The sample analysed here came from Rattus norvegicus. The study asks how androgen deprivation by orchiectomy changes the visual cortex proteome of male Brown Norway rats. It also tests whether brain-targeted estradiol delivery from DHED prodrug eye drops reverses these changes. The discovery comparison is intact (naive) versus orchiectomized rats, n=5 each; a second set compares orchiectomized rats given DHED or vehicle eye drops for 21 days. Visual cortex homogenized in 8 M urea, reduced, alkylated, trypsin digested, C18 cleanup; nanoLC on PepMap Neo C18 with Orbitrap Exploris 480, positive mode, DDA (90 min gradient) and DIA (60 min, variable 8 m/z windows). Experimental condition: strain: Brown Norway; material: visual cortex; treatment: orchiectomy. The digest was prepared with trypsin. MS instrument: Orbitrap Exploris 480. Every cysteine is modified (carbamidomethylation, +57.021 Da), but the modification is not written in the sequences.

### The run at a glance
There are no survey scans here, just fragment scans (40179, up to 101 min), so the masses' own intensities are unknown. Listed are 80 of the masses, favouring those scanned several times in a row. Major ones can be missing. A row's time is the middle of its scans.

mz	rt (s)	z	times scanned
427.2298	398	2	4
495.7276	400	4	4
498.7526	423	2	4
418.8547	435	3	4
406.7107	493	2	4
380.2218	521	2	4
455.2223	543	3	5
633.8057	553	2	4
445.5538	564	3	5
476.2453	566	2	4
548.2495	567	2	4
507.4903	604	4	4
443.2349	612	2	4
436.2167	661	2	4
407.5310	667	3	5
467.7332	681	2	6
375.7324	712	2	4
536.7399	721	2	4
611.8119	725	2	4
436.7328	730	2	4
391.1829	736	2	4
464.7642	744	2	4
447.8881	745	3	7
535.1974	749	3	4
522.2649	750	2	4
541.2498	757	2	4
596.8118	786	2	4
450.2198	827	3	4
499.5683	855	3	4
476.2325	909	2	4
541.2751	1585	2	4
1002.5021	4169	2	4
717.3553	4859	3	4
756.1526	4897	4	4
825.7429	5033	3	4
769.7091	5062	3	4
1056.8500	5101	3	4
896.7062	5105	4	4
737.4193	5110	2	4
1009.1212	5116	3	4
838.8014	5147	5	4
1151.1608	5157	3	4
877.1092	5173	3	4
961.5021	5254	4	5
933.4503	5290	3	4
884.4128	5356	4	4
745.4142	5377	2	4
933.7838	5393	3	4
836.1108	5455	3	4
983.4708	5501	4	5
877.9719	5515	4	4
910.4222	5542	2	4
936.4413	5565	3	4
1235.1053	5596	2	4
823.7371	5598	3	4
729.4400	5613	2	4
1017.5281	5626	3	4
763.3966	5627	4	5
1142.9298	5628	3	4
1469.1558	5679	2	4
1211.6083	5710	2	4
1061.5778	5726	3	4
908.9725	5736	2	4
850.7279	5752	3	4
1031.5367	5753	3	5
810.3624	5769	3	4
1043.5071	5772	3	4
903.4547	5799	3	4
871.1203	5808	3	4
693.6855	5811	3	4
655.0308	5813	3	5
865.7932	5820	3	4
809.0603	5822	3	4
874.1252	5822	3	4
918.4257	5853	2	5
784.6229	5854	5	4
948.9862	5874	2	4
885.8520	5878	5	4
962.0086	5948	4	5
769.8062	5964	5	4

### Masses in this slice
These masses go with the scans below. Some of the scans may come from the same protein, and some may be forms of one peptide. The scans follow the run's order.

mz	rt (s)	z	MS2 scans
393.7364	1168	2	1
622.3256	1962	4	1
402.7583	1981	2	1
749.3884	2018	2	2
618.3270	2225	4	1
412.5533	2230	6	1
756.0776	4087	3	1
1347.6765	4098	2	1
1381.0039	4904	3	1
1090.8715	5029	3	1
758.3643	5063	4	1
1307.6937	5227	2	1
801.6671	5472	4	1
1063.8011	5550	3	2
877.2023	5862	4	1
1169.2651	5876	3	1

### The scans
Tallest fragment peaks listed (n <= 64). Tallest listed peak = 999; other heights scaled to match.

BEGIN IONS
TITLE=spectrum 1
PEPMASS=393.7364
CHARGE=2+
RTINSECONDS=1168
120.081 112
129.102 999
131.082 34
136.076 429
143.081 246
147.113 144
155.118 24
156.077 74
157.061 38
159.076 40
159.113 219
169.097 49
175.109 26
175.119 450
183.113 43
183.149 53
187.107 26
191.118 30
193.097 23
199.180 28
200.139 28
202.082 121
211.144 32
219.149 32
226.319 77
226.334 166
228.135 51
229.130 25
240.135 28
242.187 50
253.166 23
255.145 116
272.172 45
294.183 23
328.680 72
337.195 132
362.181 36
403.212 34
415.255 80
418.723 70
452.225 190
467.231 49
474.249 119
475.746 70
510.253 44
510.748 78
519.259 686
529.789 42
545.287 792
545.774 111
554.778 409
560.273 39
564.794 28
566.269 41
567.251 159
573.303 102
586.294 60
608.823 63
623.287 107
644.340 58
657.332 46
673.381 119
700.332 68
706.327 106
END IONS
Assignment: IKAAMPR (prob. 99%)
Source protein: Fumarate hydratase, mitochondrial (Fh, P14408)
Assigned peaks:
- 175.119: y1
- 242.187: b2
- 255.145: y2-17
- 272.172: y2
- 328.680: y6-17(2+)
- 337.195: y6(2+)
- 403.212: y3
- 474.249: y4
- 545.287: y5
- 673.381: y6

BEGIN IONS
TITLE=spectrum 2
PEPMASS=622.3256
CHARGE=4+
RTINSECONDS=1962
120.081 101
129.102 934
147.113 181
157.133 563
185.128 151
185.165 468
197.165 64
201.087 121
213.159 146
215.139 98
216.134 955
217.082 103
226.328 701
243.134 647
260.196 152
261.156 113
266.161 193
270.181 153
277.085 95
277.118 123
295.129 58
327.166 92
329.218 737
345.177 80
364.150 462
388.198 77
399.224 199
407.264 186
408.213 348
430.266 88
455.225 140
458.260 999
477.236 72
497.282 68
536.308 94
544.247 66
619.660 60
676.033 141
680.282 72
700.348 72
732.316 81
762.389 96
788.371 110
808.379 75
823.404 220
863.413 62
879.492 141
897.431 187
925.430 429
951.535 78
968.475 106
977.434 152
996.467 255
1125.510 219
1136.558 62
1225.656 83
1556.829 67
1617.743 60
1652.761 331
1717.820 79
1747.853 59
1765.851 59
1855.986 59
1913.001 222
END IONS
Assignment: AIEM[+15.9949]LGGELGSKKPVHPNDHVNK (prob. 90%)
Source protein: Fumarate hydratase, mitochondrial (Fh, P14408)
Assigned peaks:
- 129.102: y1-18
- 147.113: y1
- 157.133: a2
- 185.128: b2
- 261.156: y2
- 497.282: y4
- 676.033: y19(3+)
- 823.404: y7
- 1556.829: y14
- 1855.986: y17
- 1913.001: y18
Probably co-isolated: HKDYPFHAEV (2+, m/z 621.80): b2 266.161, y4 455.225, b4 544.247, b6 788.371, b7 925.430, y8 977.434, b8 996.467, b9 1125.510

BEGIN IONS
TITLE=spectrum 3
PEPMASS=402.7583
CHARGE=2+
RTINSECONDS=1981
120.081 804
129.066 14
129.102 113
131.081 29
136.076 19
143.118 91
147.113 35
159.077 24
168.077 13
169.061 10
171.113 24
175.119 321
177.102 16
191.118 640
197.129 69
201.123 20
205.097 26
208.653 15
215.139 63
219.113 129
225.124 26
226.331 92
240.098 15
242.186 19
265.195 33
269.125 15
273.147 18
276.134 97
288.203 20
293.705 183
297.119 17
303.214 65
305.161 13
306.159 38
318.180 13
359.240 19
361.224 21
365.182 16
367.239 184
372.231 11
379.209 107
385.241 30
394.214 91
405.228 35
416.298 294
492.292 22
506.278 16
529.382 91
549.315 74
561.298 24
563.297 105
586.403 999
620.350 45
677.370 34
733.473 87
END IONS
Assignment: AFGILKR (prob. 99%)
Source protein: Fumarate hydratase, mitochondrial (Fh, P14408)
Assigned peaks:
- 120.081: immonium F
- 143.118: internal-GI-28
- 171.113: internal-GI
- 175.119: y1
- 177.102: internal-FG-28
- 191.118: a2
- 205.097: internal-FG
- 219.113: b2
- 242.186: internal-LK
- 265.195: y4(2+)
- 276.134: b3
- 293.705: y5(2+)
- 303.214: y2
- 318.180: internal-FGI
- 367.239: y6(2+)
- 416.298: y3
- 529.382: y4
- 586.403: y5
- 733.473: y6

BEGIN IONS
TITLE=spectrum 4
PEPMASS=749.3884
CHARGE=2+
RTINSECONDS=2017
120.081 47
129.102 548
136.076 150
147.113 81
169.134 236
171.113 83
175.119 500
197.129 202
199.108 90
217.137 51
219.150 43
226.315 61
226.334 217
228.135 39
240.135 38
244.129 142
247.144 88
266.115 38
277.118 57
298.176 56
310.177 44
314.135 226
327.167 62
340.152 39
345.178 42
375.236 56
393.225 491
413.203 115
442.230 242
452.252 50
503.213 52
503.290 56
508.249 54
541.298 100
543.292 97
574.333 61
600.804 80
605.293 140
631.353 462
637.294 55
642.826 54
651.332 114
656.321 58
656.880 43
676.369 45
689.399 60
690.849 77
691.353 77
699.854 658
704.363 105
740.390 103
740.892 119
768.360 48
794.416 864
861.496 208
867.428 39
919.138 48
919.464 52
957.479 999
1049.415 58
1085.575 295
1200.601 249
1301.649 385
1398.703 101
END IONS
Assignment: VPTDKYYGAQTVR (prob. 99%)
Source protein: Fumarate hydratase, mitochondrial (Fh, P14408)
Assigned peaks:
- 136.076: immonium Y
- 169.134: a2
- 171.113: internal-PT-28
- 175.119: y1
- 197.129: b2
- 199.108: internal-PT
- 244.129: internal-DK
- 298.176: b3
- 314.135: internal-PTD
- 327.167: internal-TDK-18
- 345.178: internal-TDK
- 375.236: y3
- 413.203: b4
- 442.230: internal-PTDK
- 503.290: y4
- 541.298: b5
- 543.292: y9(2+)
- 574.333: y5
- 600.804: y10(2+)
- 605.293: internal-PTDKY
- 631.353: y6
- 651.332: y11(2+)
- 676.369: a6
- 690.849: y12-18(2+)
- 691.353: y12-18(2+) M+1
- 699.854: y12(2+)
- 704.363: b6
- 740.390: p-18(2+)
- 740.892: p-18(2+) M+1
- 768.360: internal-PTDKYY
- 794.416: y7
- 867.428: b7
- 957.479: y8
- 1085.575: y9
- 1200.601: y10
- 1301.649: y11
- 1398.703: y12

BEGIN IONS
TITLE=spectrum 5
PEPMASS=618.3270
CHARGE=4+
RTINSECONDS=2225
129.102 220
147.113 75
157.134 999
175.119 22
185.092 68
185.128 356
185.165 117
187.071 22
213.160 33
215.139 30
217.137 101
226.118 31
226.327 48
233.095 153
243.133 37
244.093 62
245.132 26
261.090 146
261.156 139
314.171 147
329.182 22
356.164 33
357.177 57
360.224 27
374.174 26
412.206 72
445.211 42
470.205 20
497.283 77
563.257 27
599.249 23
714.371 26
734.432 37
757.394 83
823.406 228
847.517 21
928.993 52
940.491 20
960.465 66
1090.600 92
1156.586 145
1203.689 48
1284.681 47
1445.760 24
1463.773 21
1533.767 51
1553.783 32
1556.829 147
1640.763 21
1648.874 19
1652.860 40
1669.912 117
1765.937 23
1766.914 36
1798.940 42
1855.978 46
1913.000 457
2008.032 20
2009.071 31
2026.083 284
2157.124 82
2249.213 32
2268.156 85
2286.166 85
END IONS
Relative to scan 2, this peptide measures about 15.99 Da lighter. Shared peaks include scan 2's b2, y1, y2, y4, y7, y14, y17 and y18.
Assignment: AIEMLGGELGSKKPVHPNDHVNK (prob. 99%)
Source protein: Fumarate hydratase, mitochondrial (Fh, P14408)
Assigned peaks:
- 129.102: y1-18
- 147.113: y1
- 157.134: a2
- 185.128: b2
- 187.071: internal-GE
- 215.139: internal-IE-28
- 217.137: internal-ML-28
- 233.095: internal-EM-28
- 243.133: internal-IE
- 244.093: internal-GGE
- 245.132: internal-ML
- 261.090: internal-EM
- 261.156: y2
- 314.171: b3
- 356.164: internal-IEM-18
- 357.177: internal-LGGE
- 360.224: y3
- 374.174: internal-IEM
- 412.206: y7(2+)
- 445.211: b4
- 497.283: y4
- 563.257: internal-PNDHV
- 823.406: y7
- 960.465: y8
- 1156.586: y10
- 1284.681: y11
- 1556.829: y14
- 1669.912: y15
- 1798.940: y16
- 1855.978: y17
- 1913.000: y18
- 2009.071: y19-17
- 2026.083: y19
- 2157.124: y20
- 2268.156: y21-18
- 2286.166: y21

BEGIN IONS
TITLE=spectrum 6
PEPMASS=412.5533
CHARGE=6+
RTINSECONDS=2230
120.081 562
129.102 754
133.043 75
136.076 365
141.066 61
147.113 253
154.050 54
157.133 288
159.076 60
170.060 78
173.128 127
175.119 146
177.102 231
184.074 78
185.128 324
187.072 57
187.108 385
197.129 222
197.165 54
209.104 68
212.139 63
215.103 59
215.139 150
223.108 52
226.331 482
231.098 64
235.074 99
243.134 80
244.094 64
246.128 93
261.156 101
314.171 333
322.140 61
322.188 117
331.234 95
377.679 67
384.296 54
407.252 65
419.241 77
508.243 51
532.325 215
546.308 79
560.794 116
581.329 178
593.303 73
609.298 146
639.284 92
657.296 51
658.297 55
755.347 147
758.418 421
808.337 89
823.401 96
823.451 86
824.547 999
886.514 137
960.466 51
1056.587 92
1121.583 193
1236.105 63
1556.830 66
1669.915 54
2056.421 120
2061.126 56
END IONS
Same neutral mass as scan 5, in a different charge state and at about the same time. The peaks in common include that scan's b2, b3, y1, y2, y7, y8, y14 and y15.
Assignment: AIEMLGGELGSKKPVHPNDHVNK (prob. 90%)
Source protein: Fumarate hydratase, mitochondrial (Fh, P14408)
Assigned peaks:
- 129.102: y1-18
- 147.113: y1
- 157.133: a2
- 185.128: b2
- 261.156: y2
- 314.171: b3
- 823.401: y7
- 960.466: y8
- 1556.830: y14
- 1669.915: y15

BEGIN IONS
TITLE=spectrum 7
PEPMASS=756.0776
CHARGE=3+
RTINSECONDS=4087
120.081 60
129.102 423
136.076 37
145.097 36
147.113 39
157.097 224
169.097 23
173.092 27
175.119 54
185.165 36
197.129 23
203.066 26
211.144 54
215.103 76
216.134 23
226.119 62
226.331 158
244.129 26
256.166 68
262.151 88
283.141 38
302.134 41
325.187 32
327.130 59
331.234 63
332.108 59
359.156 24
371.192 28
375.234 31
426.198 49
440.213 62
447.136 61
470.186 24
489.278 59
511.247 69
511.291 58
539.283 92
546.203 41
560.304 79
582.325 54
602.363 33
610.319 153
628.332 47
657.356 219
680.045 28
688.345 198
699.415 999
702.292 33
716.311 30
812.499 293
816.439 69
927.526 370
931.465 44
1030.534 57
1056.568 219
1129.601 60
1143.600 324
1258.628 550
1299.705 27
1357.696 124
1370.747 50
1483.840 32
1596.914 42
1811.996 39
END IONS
Assignment: TAGPQSQLLAGIVVDKPPSTMR (prob. 90%)
Source protein: Gamma-adducin (Add3, Q62847)
Assigned peaks:
- 145.097: a2
- 173.092: b2
- 175.119: y1
- 688.345: y6
- 816.439: y7
- 931.465: y8
- 1030.534: y9
- 1129.601: y10
- 1299.705: y12
- 1370.747: y13
- 1483.840: y14
- 1596.914: y15
- 1811.996: y17

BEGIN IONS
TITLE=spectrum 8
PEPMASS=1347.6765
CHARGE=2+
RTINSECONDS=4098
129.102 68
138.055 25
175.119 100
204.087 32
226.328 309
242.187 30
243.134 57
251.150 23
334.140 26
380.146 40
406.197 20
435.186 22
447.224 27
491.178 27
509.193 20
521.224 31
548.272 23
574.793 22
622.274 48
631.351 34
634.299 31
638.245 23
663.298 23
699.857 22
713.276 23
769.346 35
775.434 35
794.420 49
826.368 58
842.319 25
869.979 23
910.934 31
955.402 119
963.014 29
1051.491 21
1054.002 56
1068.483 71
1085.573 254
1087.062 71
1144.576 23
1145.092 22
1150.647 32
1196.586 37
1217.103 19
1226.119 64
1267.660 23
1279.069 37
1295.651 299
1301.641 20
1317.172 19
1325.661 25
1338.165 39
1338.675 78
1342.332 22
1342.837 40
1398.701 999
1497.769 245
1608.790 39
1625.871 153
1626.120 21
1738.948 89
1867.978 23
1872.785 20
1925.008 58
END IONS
Assignment: IEYDTFGELKVPTDKYYGAQTVR isolated at M+1 (prob. 99%)
Source protein: Fumarate hydratase, mitochondrial (Fh, P14408)
Assigned peaks:
- 175.119: y1
- 242.187: internal-LK
- 243.134: b2
- 334.140: internal-FGE
- 380.146: internal-YDT
- 406.197: b3
- 435.186: internal-TFGE
- 447.224: internal-FGEL
- 521.224: b4
- 622.274: b5
- 631.351: y6
- 699.857: y12(2+)
- 769.346: b6
- 794.420: y7
- 826.368: b7
- 869.979: y15(2+)
- 955.402: b8
- 963.014: y17(2+)
- 1051.491: b18-18(2+)
- 1068.483: b9
- 1085.573: y9
- 1087.062: y19(2+)
- 1144.576: y20(2+)
- 1196.586: b10
- 1217.103: y21-18(2+)
- 1226.119: y21(2+)
- 1267.660: a11
- 1295.651: b11
- 1301.641: y11
- 1338.165: p-18(2+)
- 1338.675: p-17(2+)
- 1398.701: y12
- 1497.769: y13
- 1608.790: b14
- 1625.871: y14
- 1738.948: y15
- 1867.978: y16
- 1925.008: y17

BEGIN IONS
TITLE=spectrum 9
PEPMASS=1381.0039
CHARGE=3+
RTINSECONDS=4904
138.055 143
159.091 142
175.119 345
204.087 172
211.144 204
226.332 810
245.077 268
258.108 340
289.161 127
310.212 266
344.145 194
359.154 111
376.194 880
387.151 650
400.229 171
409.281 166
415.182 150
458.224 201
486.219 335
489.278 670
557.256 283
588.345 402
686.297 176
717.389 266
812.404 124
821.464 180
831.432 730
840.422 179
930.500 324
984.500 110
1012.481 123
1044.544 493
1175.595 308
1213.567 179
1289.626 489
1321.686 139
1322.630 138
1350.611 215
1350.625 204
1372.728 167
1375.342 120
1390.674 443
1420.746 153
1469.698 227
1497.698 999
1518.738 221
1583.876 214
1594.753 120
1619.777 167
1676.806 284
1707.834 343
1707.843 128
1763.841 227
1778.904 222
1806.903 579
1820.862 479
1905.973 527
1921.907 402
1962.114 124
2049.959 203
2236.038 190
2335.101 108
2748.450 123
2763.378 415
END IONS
Assignment: AADEVAEGKLNDHFPLVVWQTGSGTQTNMNVNEVISNR (prob. 99%)
Source protein: Fumarate hydratase, mitochondrial (Fh, P14408)
Assigned peaks:
- 159.091: immonium W
- 175.119: y1
- 211.144: internal-PL
- 245.077: internal-DE
- 258.108: b3
- 289.161: y2
- 310.212: internal-PLV
- 344.145: internal-DEV
- 359.154: a4
- 376.194: y3
- 387.151: b4
- 409.281: internal-PLVV
- 415.182: internal-ADEV
- 458.224: a5
- 486.219: b5
- 489.278: y4
- 557.256: b6
- 588.345: y5
- 686.297: b7
- 717.389: y6
- 831.432: y7
- 930.500: y8
- 984.500: b10
- 1044.544: y9
- 1213.567: b12
- 1289.626: y11
- 1322.630: a13
- 1350.625: b13
- 1375.342: p-17(3+)
- 1390.674: y12
- 1469.698: a14
- 1497.698: b14
- 1518.738: y13
- 1594.753: b15
- 1619.777: y14
- 1676.806: y15
- 1707.834: b16
- 1763.841: y16
- 1778.904: a17
- 1806.903: b17
- 1820.862: y17
- 1905.973: b18
- 1921.907: y18
- 2049.959: y19
- 2236.038: y20
- 2335.101: y21

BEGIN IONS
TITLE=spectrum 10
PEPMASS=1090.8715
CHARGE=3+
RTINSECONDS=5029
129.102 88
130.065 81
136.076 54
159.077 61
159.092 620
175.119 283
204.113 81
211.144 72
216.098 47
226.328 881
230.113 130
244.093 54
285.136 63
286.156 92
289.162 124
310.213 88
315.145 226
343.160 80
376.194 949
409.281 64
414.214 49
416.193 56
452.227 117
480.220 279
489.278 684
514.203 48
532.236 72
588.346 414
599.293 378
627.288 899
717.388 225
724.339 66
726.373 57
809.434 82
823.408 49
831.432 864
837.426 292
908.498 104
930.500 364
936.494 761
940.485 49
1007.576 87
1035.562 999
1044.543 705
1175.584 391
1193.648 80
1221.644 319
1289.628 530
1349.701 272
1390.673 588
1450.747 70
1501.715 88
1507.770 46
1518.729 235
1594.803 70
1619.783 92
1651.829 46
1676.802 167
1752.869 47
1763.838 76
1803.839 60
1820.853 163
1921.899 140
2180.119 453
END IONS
Compared with scan 9, the neutral mass is about 870.40 Da lighter. The peaks in common include scan 9's y11, y12, y13, y14, y15, y16, y17 and y18. Shifted by that mass: that scan's b12 to 343.160 (b3 here), b13 to 480.220 (b4 here), b14 to 627.288 (b5 here), b15 to 724.339 (b6 here), b16 to 837.426 (b7 here).
Assignment: LNDHFPLVVWQTGSGTQTNMNVNEVISNR (prob. 99%)
Source protein: Fumarate hydratase, mitochondrial (Fh, P14408)
Assigned peaks:
- 159.077: internal-TG
- 159.092: immonium W
- 175.119: y1
- 211.144: internal-PL
- 216.098: internal-TN
- 230.113: internal-QT
- 244.093: internal-NE
- 285.136: internal-HF
- 286.156: internal-VW
- 289.162: y2
- 310.213: internal-PLV
- 315.145: internal-WQ
- 343.160: b3
- 376.194: y3
- 409.281: internal-PLVV
- 414.214: internal-VWQ
- 416.193: internal-WQT
- 452.227: a4
- 480.220: b4
- 489.278: y4
- 514.203: internal-NDHF
- 588.346: y5
- 599.293: a5
- 627.288: b5
- 717.388: y6
- 724.339: b6
- 809.434: a7
- 831.432: y7
- 837.426: b7
- 908.498: a8
- 930.500: y8
- 936.494: b8
- 1035.562: b9
- 1044.543: y9
- 1175.584: y10
- 1193.648: a10
- 1221.644: b10
- 1289.628: y11
- 1349.701: b11
- 1390.673: y12
- 1450.747: b12
- 1501.715: y13-17
- 1507.770: b13
- 1518.729: y13
- 1594.803: b14
- 1619.783: y14
- 1651.829: b15
- 1676.802: y15
- 1752.869: b16
- 1763.838: y16
- 1803.839: y17-17
- 1820.853: y17
- 1921.899: y18

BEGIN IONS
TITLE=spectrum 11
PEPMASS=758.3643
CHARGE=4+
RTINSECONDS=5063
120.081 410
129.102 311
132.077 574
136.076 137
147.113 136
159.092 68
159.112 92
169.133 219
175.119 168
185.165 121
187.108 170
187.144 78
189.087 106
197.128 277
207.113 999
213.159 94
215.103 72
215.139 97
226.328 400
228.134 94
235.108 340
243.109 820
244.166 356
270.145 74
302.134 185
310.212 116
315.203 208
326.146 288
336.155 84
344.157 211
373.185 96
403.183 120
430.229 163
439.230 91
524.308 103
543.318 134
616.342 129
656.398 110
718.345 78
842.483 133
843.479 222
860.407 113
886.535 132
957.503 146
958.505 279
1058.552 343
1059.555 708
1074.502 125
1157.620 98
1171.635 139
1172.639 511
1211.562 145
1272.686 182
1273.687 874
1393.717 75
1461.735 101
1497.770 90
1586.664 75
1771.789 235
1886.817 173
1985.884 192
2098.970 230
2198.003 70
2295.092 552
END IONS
Assignment: SFTSVDVPVIVN[+0.9840]GKDEMHDVEDELAQR (prob. 95%)
Source protein: Gamma-adducin (Add3, Q62847)
Assigned peaks:
- 120.081: immonium F
- 175.119: y1
- 207.113: a2
- 235.108: b2
- 302.134: internal-SVD
- 310.212: internal-PVI
- 336.155: b3
- 403.183: internal-TSVD
- 524.308: internal-PVIVN[+0.9840]
- 616.342: y5
- 718.345: b7-18
- 860.407: y7
- 1074.502: y9
- 1211.562: y10
- 1586.664: y13
- 1771.789: y15
- 1886.817: y16
- 1985.884: y17
- 2098.970: y18
- 2295.092: y20

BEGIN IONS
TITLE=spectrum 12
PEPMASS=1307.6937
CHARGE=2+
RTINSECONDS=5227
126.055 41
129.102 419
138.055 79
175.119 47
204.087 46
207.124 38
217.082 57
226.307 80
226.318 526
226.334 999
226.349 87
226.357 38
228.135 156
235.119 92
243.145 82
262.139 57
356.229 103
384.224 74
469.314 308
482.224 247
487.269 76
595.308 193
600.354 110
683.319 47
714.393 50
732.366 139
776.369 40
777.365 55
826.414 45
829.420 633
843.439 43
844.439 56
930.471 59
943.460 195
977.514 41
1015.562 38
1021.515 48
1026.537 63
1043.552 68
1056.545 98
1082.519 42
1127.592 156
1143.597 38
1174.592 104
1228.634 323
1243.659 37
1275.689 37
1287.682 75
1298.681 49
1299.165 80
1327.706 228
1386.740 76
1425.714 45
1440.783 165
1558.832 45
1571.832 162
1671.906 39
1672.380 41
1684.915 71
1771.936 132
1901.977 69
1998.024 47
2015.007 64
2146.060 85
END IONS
Assignment: INKLMNESLMLVTALNPHIGYDK (prob. 99%)
Source protein: Fumarate hydratase, mitochondrial (Fh, P14408)
Assigned peaks:
- 129.102: y1-18
- 207.124: internal-PH-28
- 217.082: internal-ES
- 228.135: b2
- 235.119: internal-PH
- 243.145: internal-NK
- 262.139: y2
- 356.229: b3
- 469.314: b4
- 482.224: y4
- 487.269: internal-NKLM
- 595.308: y5
- 600.354: b5
- 683.319: internal-PHIGYD
- 714.393: b6
- 732.366: y6
- 826.414: b7-17
- 829.420: y7
- 843.439: b7
- 930.471: b8
- 943.460: y8
- 1015.562: a9
- 1026.537: b9-17
- 1043.552: b9
- 1056.545: y9
- 1127.592: y10
- 1174.592: b10
- 1228.634: y11
- 1287.682: b11
- 1298.681: p-18(2+)
- 1299.165: p-17(2+)
- 1327.706: y12
- 1386.740: b12
- 1440.783: y13
- 1558.832: b14
- 1571.832: y14
- 1671.906: b15
- 1684.915: y15
- 1771.936: y16
- 1998.024: y18-17
- 2015.007: y18
- 2146.060: y19

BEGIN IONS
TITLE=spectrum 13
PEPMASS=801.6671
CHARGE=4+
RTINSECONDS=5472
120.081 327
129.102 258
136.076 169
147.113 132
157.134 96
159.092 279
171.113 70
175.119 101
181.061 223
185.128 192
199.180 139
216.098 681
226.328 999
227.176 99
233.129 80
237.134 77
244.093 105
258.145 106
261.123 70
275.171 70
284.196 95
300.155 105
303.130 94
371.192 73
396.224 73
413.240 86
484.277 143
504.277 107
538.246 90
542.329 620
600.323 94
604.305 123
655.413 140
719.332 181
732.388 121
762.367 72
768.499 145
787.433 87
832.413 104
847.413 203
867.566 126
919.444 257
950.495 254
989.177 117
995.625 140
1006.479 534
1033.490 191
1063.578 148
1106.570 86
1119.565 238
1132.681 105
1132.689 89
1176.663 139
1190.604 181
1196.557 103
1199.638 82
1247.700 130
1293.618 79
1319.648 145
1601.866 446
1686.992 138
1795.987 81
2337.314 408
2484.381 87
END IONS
Assignment: SQSSNDTFPTAMHIAAALEVHQVLLPGLQK (prob. 90%)
Source protein: Fumarate hydratase, mitochondrial (Fh, P14408)
Assigned peaks:
- 120.081: immonium F
- 129.102: y1-18
- 147.113: y1
- 216.098: b2
- 258.145: y2-17
- 275.171: y2
- 303.130: b3
- 396.224: internal-PGLQ
- 413.240: internal-ALEV
- 538.246: internal-PTAMH
- 542.329: y5
- 655.413: y6
- 768.499: y7
- 867.566: y8
- 995.625: y9
- 1132.681: y10
- 1686.992: y16
- 2337.314: y22
- 2484.381: y23
Probably co-isolated: ILAGDYEFDSPYWDDISQAAK (3+, m/z 802.04): b2 227.176, y5 504.277, y7 732.388, b7 762.367, y8 847.413, y9 1033.490, y10 1196.557, y11 1293.618

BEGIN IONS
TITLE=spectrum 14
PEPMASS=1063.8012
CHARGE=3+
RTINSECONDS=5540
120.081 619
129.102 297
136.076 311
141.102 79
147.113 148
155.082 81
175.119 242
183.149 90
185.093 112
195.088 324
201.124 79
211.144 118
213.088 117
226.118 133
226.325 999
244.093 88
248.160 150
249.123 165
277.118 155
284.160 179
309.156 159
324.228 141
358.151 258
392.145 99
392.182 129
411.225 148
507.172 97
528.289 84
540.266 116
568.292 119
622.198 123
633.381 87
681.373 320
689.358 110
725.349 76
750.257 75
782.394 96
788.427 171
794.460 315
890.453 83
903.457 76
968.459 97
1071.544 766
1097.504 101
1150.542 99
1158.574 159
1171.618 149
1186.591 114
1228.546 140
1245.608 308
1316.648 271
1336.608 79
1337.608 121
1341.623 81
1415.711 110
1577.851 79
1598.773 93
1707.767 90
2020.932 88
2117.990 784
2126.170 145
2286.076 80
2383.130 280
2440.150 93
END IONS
Assignment: FEDDDQGPPAPPNPFSHLMEGELEEYTK (prob. 99%)
Source protein: Gamma-adducin (Add3, Q62847)
Assigned peaks:
- 120.081: immonium F
- 129.102: y1-18
- 136.076: immonium Y
- 147.113: y1
- 248.160: y2
- 249.123: a2
- 277.118: b2
- 309.156: internal-PPN
- 392.145: b3
- 411.225: y3
- 507.172: b4
- 540.266: y4
- 622.198: b5
- 750.257: b6
- 782.394: y6
- 968.459: y8
- 1097.504: y9
- 1228.546: y10
- 1341.623: y11
- 2020.932: y17
- 2117.990: y18
- 2286.076: y20
- 2383.130: y21
- 2440.150: y22

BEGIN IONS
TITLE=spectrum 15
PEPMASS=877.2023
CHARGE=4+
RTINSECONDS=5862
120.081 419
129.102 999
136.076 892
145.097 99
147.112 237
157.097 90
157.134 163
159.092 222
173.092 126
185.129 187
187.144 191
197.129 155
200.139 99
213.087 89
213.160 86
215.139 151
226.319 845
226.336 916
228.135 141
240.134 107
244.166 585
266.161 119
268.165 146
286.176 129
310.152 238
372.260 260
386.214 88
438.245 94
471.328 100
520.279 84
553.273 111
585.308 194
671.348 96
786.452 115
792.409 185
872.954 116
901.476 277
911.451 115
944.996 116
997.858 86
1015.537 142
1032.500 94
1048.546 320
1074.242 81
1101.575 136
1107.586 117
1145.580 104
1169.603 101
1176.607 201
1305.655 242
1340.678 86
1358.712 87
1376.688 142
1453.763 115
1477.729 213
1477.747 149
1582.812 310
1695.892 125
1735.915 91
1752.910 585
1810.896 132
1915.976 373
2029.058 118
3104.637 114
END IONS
Assignment: TAHKN[+0.9840]GSTLKETAIELGYLTAEQFDEWVKPK (prob. 95%)
Source protein: Fumarate hydratase, mitochondrial (Fh, P14408)
Assigned peaks:
- 120.081: immonium F
- 129.102: y1-18
- 136.076: immonium Y
- 145.097: a2
- 147.112: y1
- 157.134: internal-AI-28
- 159.092: immonium W
- 173.092: b2
- 185.129: internal-AI
- 187.144: internal-TL-28
- 197.129: internal-TL-18
- 215.139: internal-TL
- 244.166: y2
- 266.161: internal-HK
- 268.165: internal-TAI-18
- 286.176: internal-TAI
- 310.152: b3
- 372.260: y3
- 438.245: b4
- 471.328: y4
- 520.279: b10(2+)
- 553.273: b5
- 786.452: y6
- 872.954: p-17(4+)
- 901.476: y7
- 911.451: b9
- 1048.546: y8
- 1169.603: y20(2+)
- 1176.607: y9
- 1305.655: y10
- 1340.678: b13
- 1376.688: y11
- 1453.763: b14
- 1477.729: y12
- 1582.812: b15
- 1695.892: b16
- 1752.910: b17
- 1810.896: y15
- 1915.976: b18
- 2029.058: b19

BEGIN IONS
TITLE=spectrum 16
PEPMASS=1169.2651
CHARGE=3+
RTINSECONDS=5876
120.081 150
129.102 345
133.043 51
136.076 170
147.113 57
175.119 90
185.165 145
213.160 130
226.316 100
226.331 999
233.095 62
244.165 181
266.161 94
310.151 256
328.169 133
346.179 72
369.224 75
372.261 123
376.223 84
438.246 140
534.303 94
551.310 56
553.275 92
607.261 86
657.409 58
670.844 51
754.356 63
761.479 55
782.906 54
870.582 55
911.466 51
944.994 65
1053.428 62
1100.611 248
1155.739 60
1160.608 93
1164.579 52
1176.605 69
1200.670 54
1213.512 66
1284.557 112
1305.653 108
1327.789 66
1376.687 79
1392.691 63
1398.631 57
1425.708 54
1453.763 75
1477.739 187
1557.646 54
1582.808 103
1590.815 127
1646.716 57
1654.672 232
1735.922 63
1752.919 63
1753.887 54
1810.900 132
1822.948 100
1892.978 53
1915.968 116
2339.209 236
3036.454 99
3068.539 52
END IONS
The same neutral mass as scan 15, in a different charge state and at about the same time. Recurring here: scan 15's y1, y2, y3, y9, y10, y11, y12 and y15.
Assignment: TAHKN[+0.9840]GSTLKETAIELGYLTAEQFDEWVKPK (prob. 98%)
Source protein: Fumarate hydratase, mitochondrial (Fh, P14408)
Assigned peaks:
- 120.081: immonium F
- 129.102: y1-18
- 136.076: immonium Y
- 147.113: y1
- 244.165: y2
- 310.151: b3
- 372.261: y3
- 438.246: b4
- 553.275: b5
- 657.409: y5
- 670.844: b13(2+)
- 782.906: b15-18(2+)
- 911.466: b9
- 1160.608: y20-18(2+)
- 1176.605: y9
- 1305.653: y10
- 1376.687: y11
- 1453.763: b14
- 1477.739: y12
- 1582.808: b15
- 1590.815: y13
- 1752.919: b17
- 1753.887: y14
- 1810.900: y15
- 1915.968: b18
- 3068.539: y27

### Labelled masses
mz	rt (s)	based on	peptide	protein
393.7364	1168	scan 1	IKAAMPR	Fh
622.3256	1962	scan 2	AIEM[+15.9949]LGGELGSKKPVHPNDHVNK	Fh
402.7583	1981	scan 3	AFGILKR	Fh
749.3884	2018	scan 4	VPTDKYYGAQTVR	Fh
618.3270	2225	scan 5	AIEMLGGELGSKKPVHPNDHVNK	Fh
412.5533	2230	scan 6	AIEMLGGELGSKKPVHPNDHVNK	Fh
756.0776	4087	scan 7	TAGPQSQLLAGIVVDKPPSTMR	Add3
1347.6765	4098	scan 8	IEYDTFGELKVPTDKYYGAQTVR isolated at M+1	Fh
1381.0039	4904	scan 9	AADEVAEGKLNDHFPLVVWQTGSGTQTNMNVNEVISNR	Fh
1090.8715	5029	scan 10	LNDHFPLVVWQTGSGTQTNMNVNEVISNR	Fh
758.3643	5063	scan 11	SFTSVDVPVIVN[+0.9840]GKDEMHDVEDELAQR	Add3
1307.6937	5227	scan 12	INKLMNESLMLVTALNPHIGYDK	Fh
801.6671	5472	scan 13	SQSSNDTFPTAMHIAAALEVHQVLLPGLQK	Fh
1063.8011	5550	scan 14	FEDDDQGPPAPPNPFSHLMEGELEEYTK	Add3
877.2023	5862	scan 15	TAHKN[+0.9840]GSTLKETAIELGYLTAEQFDEWVKPK	Fh
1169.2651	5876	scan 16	TAHKN[+0.9840]GSTLKETAIELGYLTAEQFDEWVKPK	Fh

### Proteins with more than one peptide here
- Scans 1, 2, 3, 4, 5, 6, 8, 9, 10, 12, 13, 15 and 16: 10 peptides of Fumarate hydratase, mitochondrial (Fh, P14408). These scans cover residues 49-71, 92-98, 120-210, 259-265, 442-464 and 471-501 of its 507 residues.
- Scans 7, 11 and 14: 3 peptides of Gamma-adducin (Add3, Q62847). These scans cover residues 518-567 and 618-644 of its 705 residues.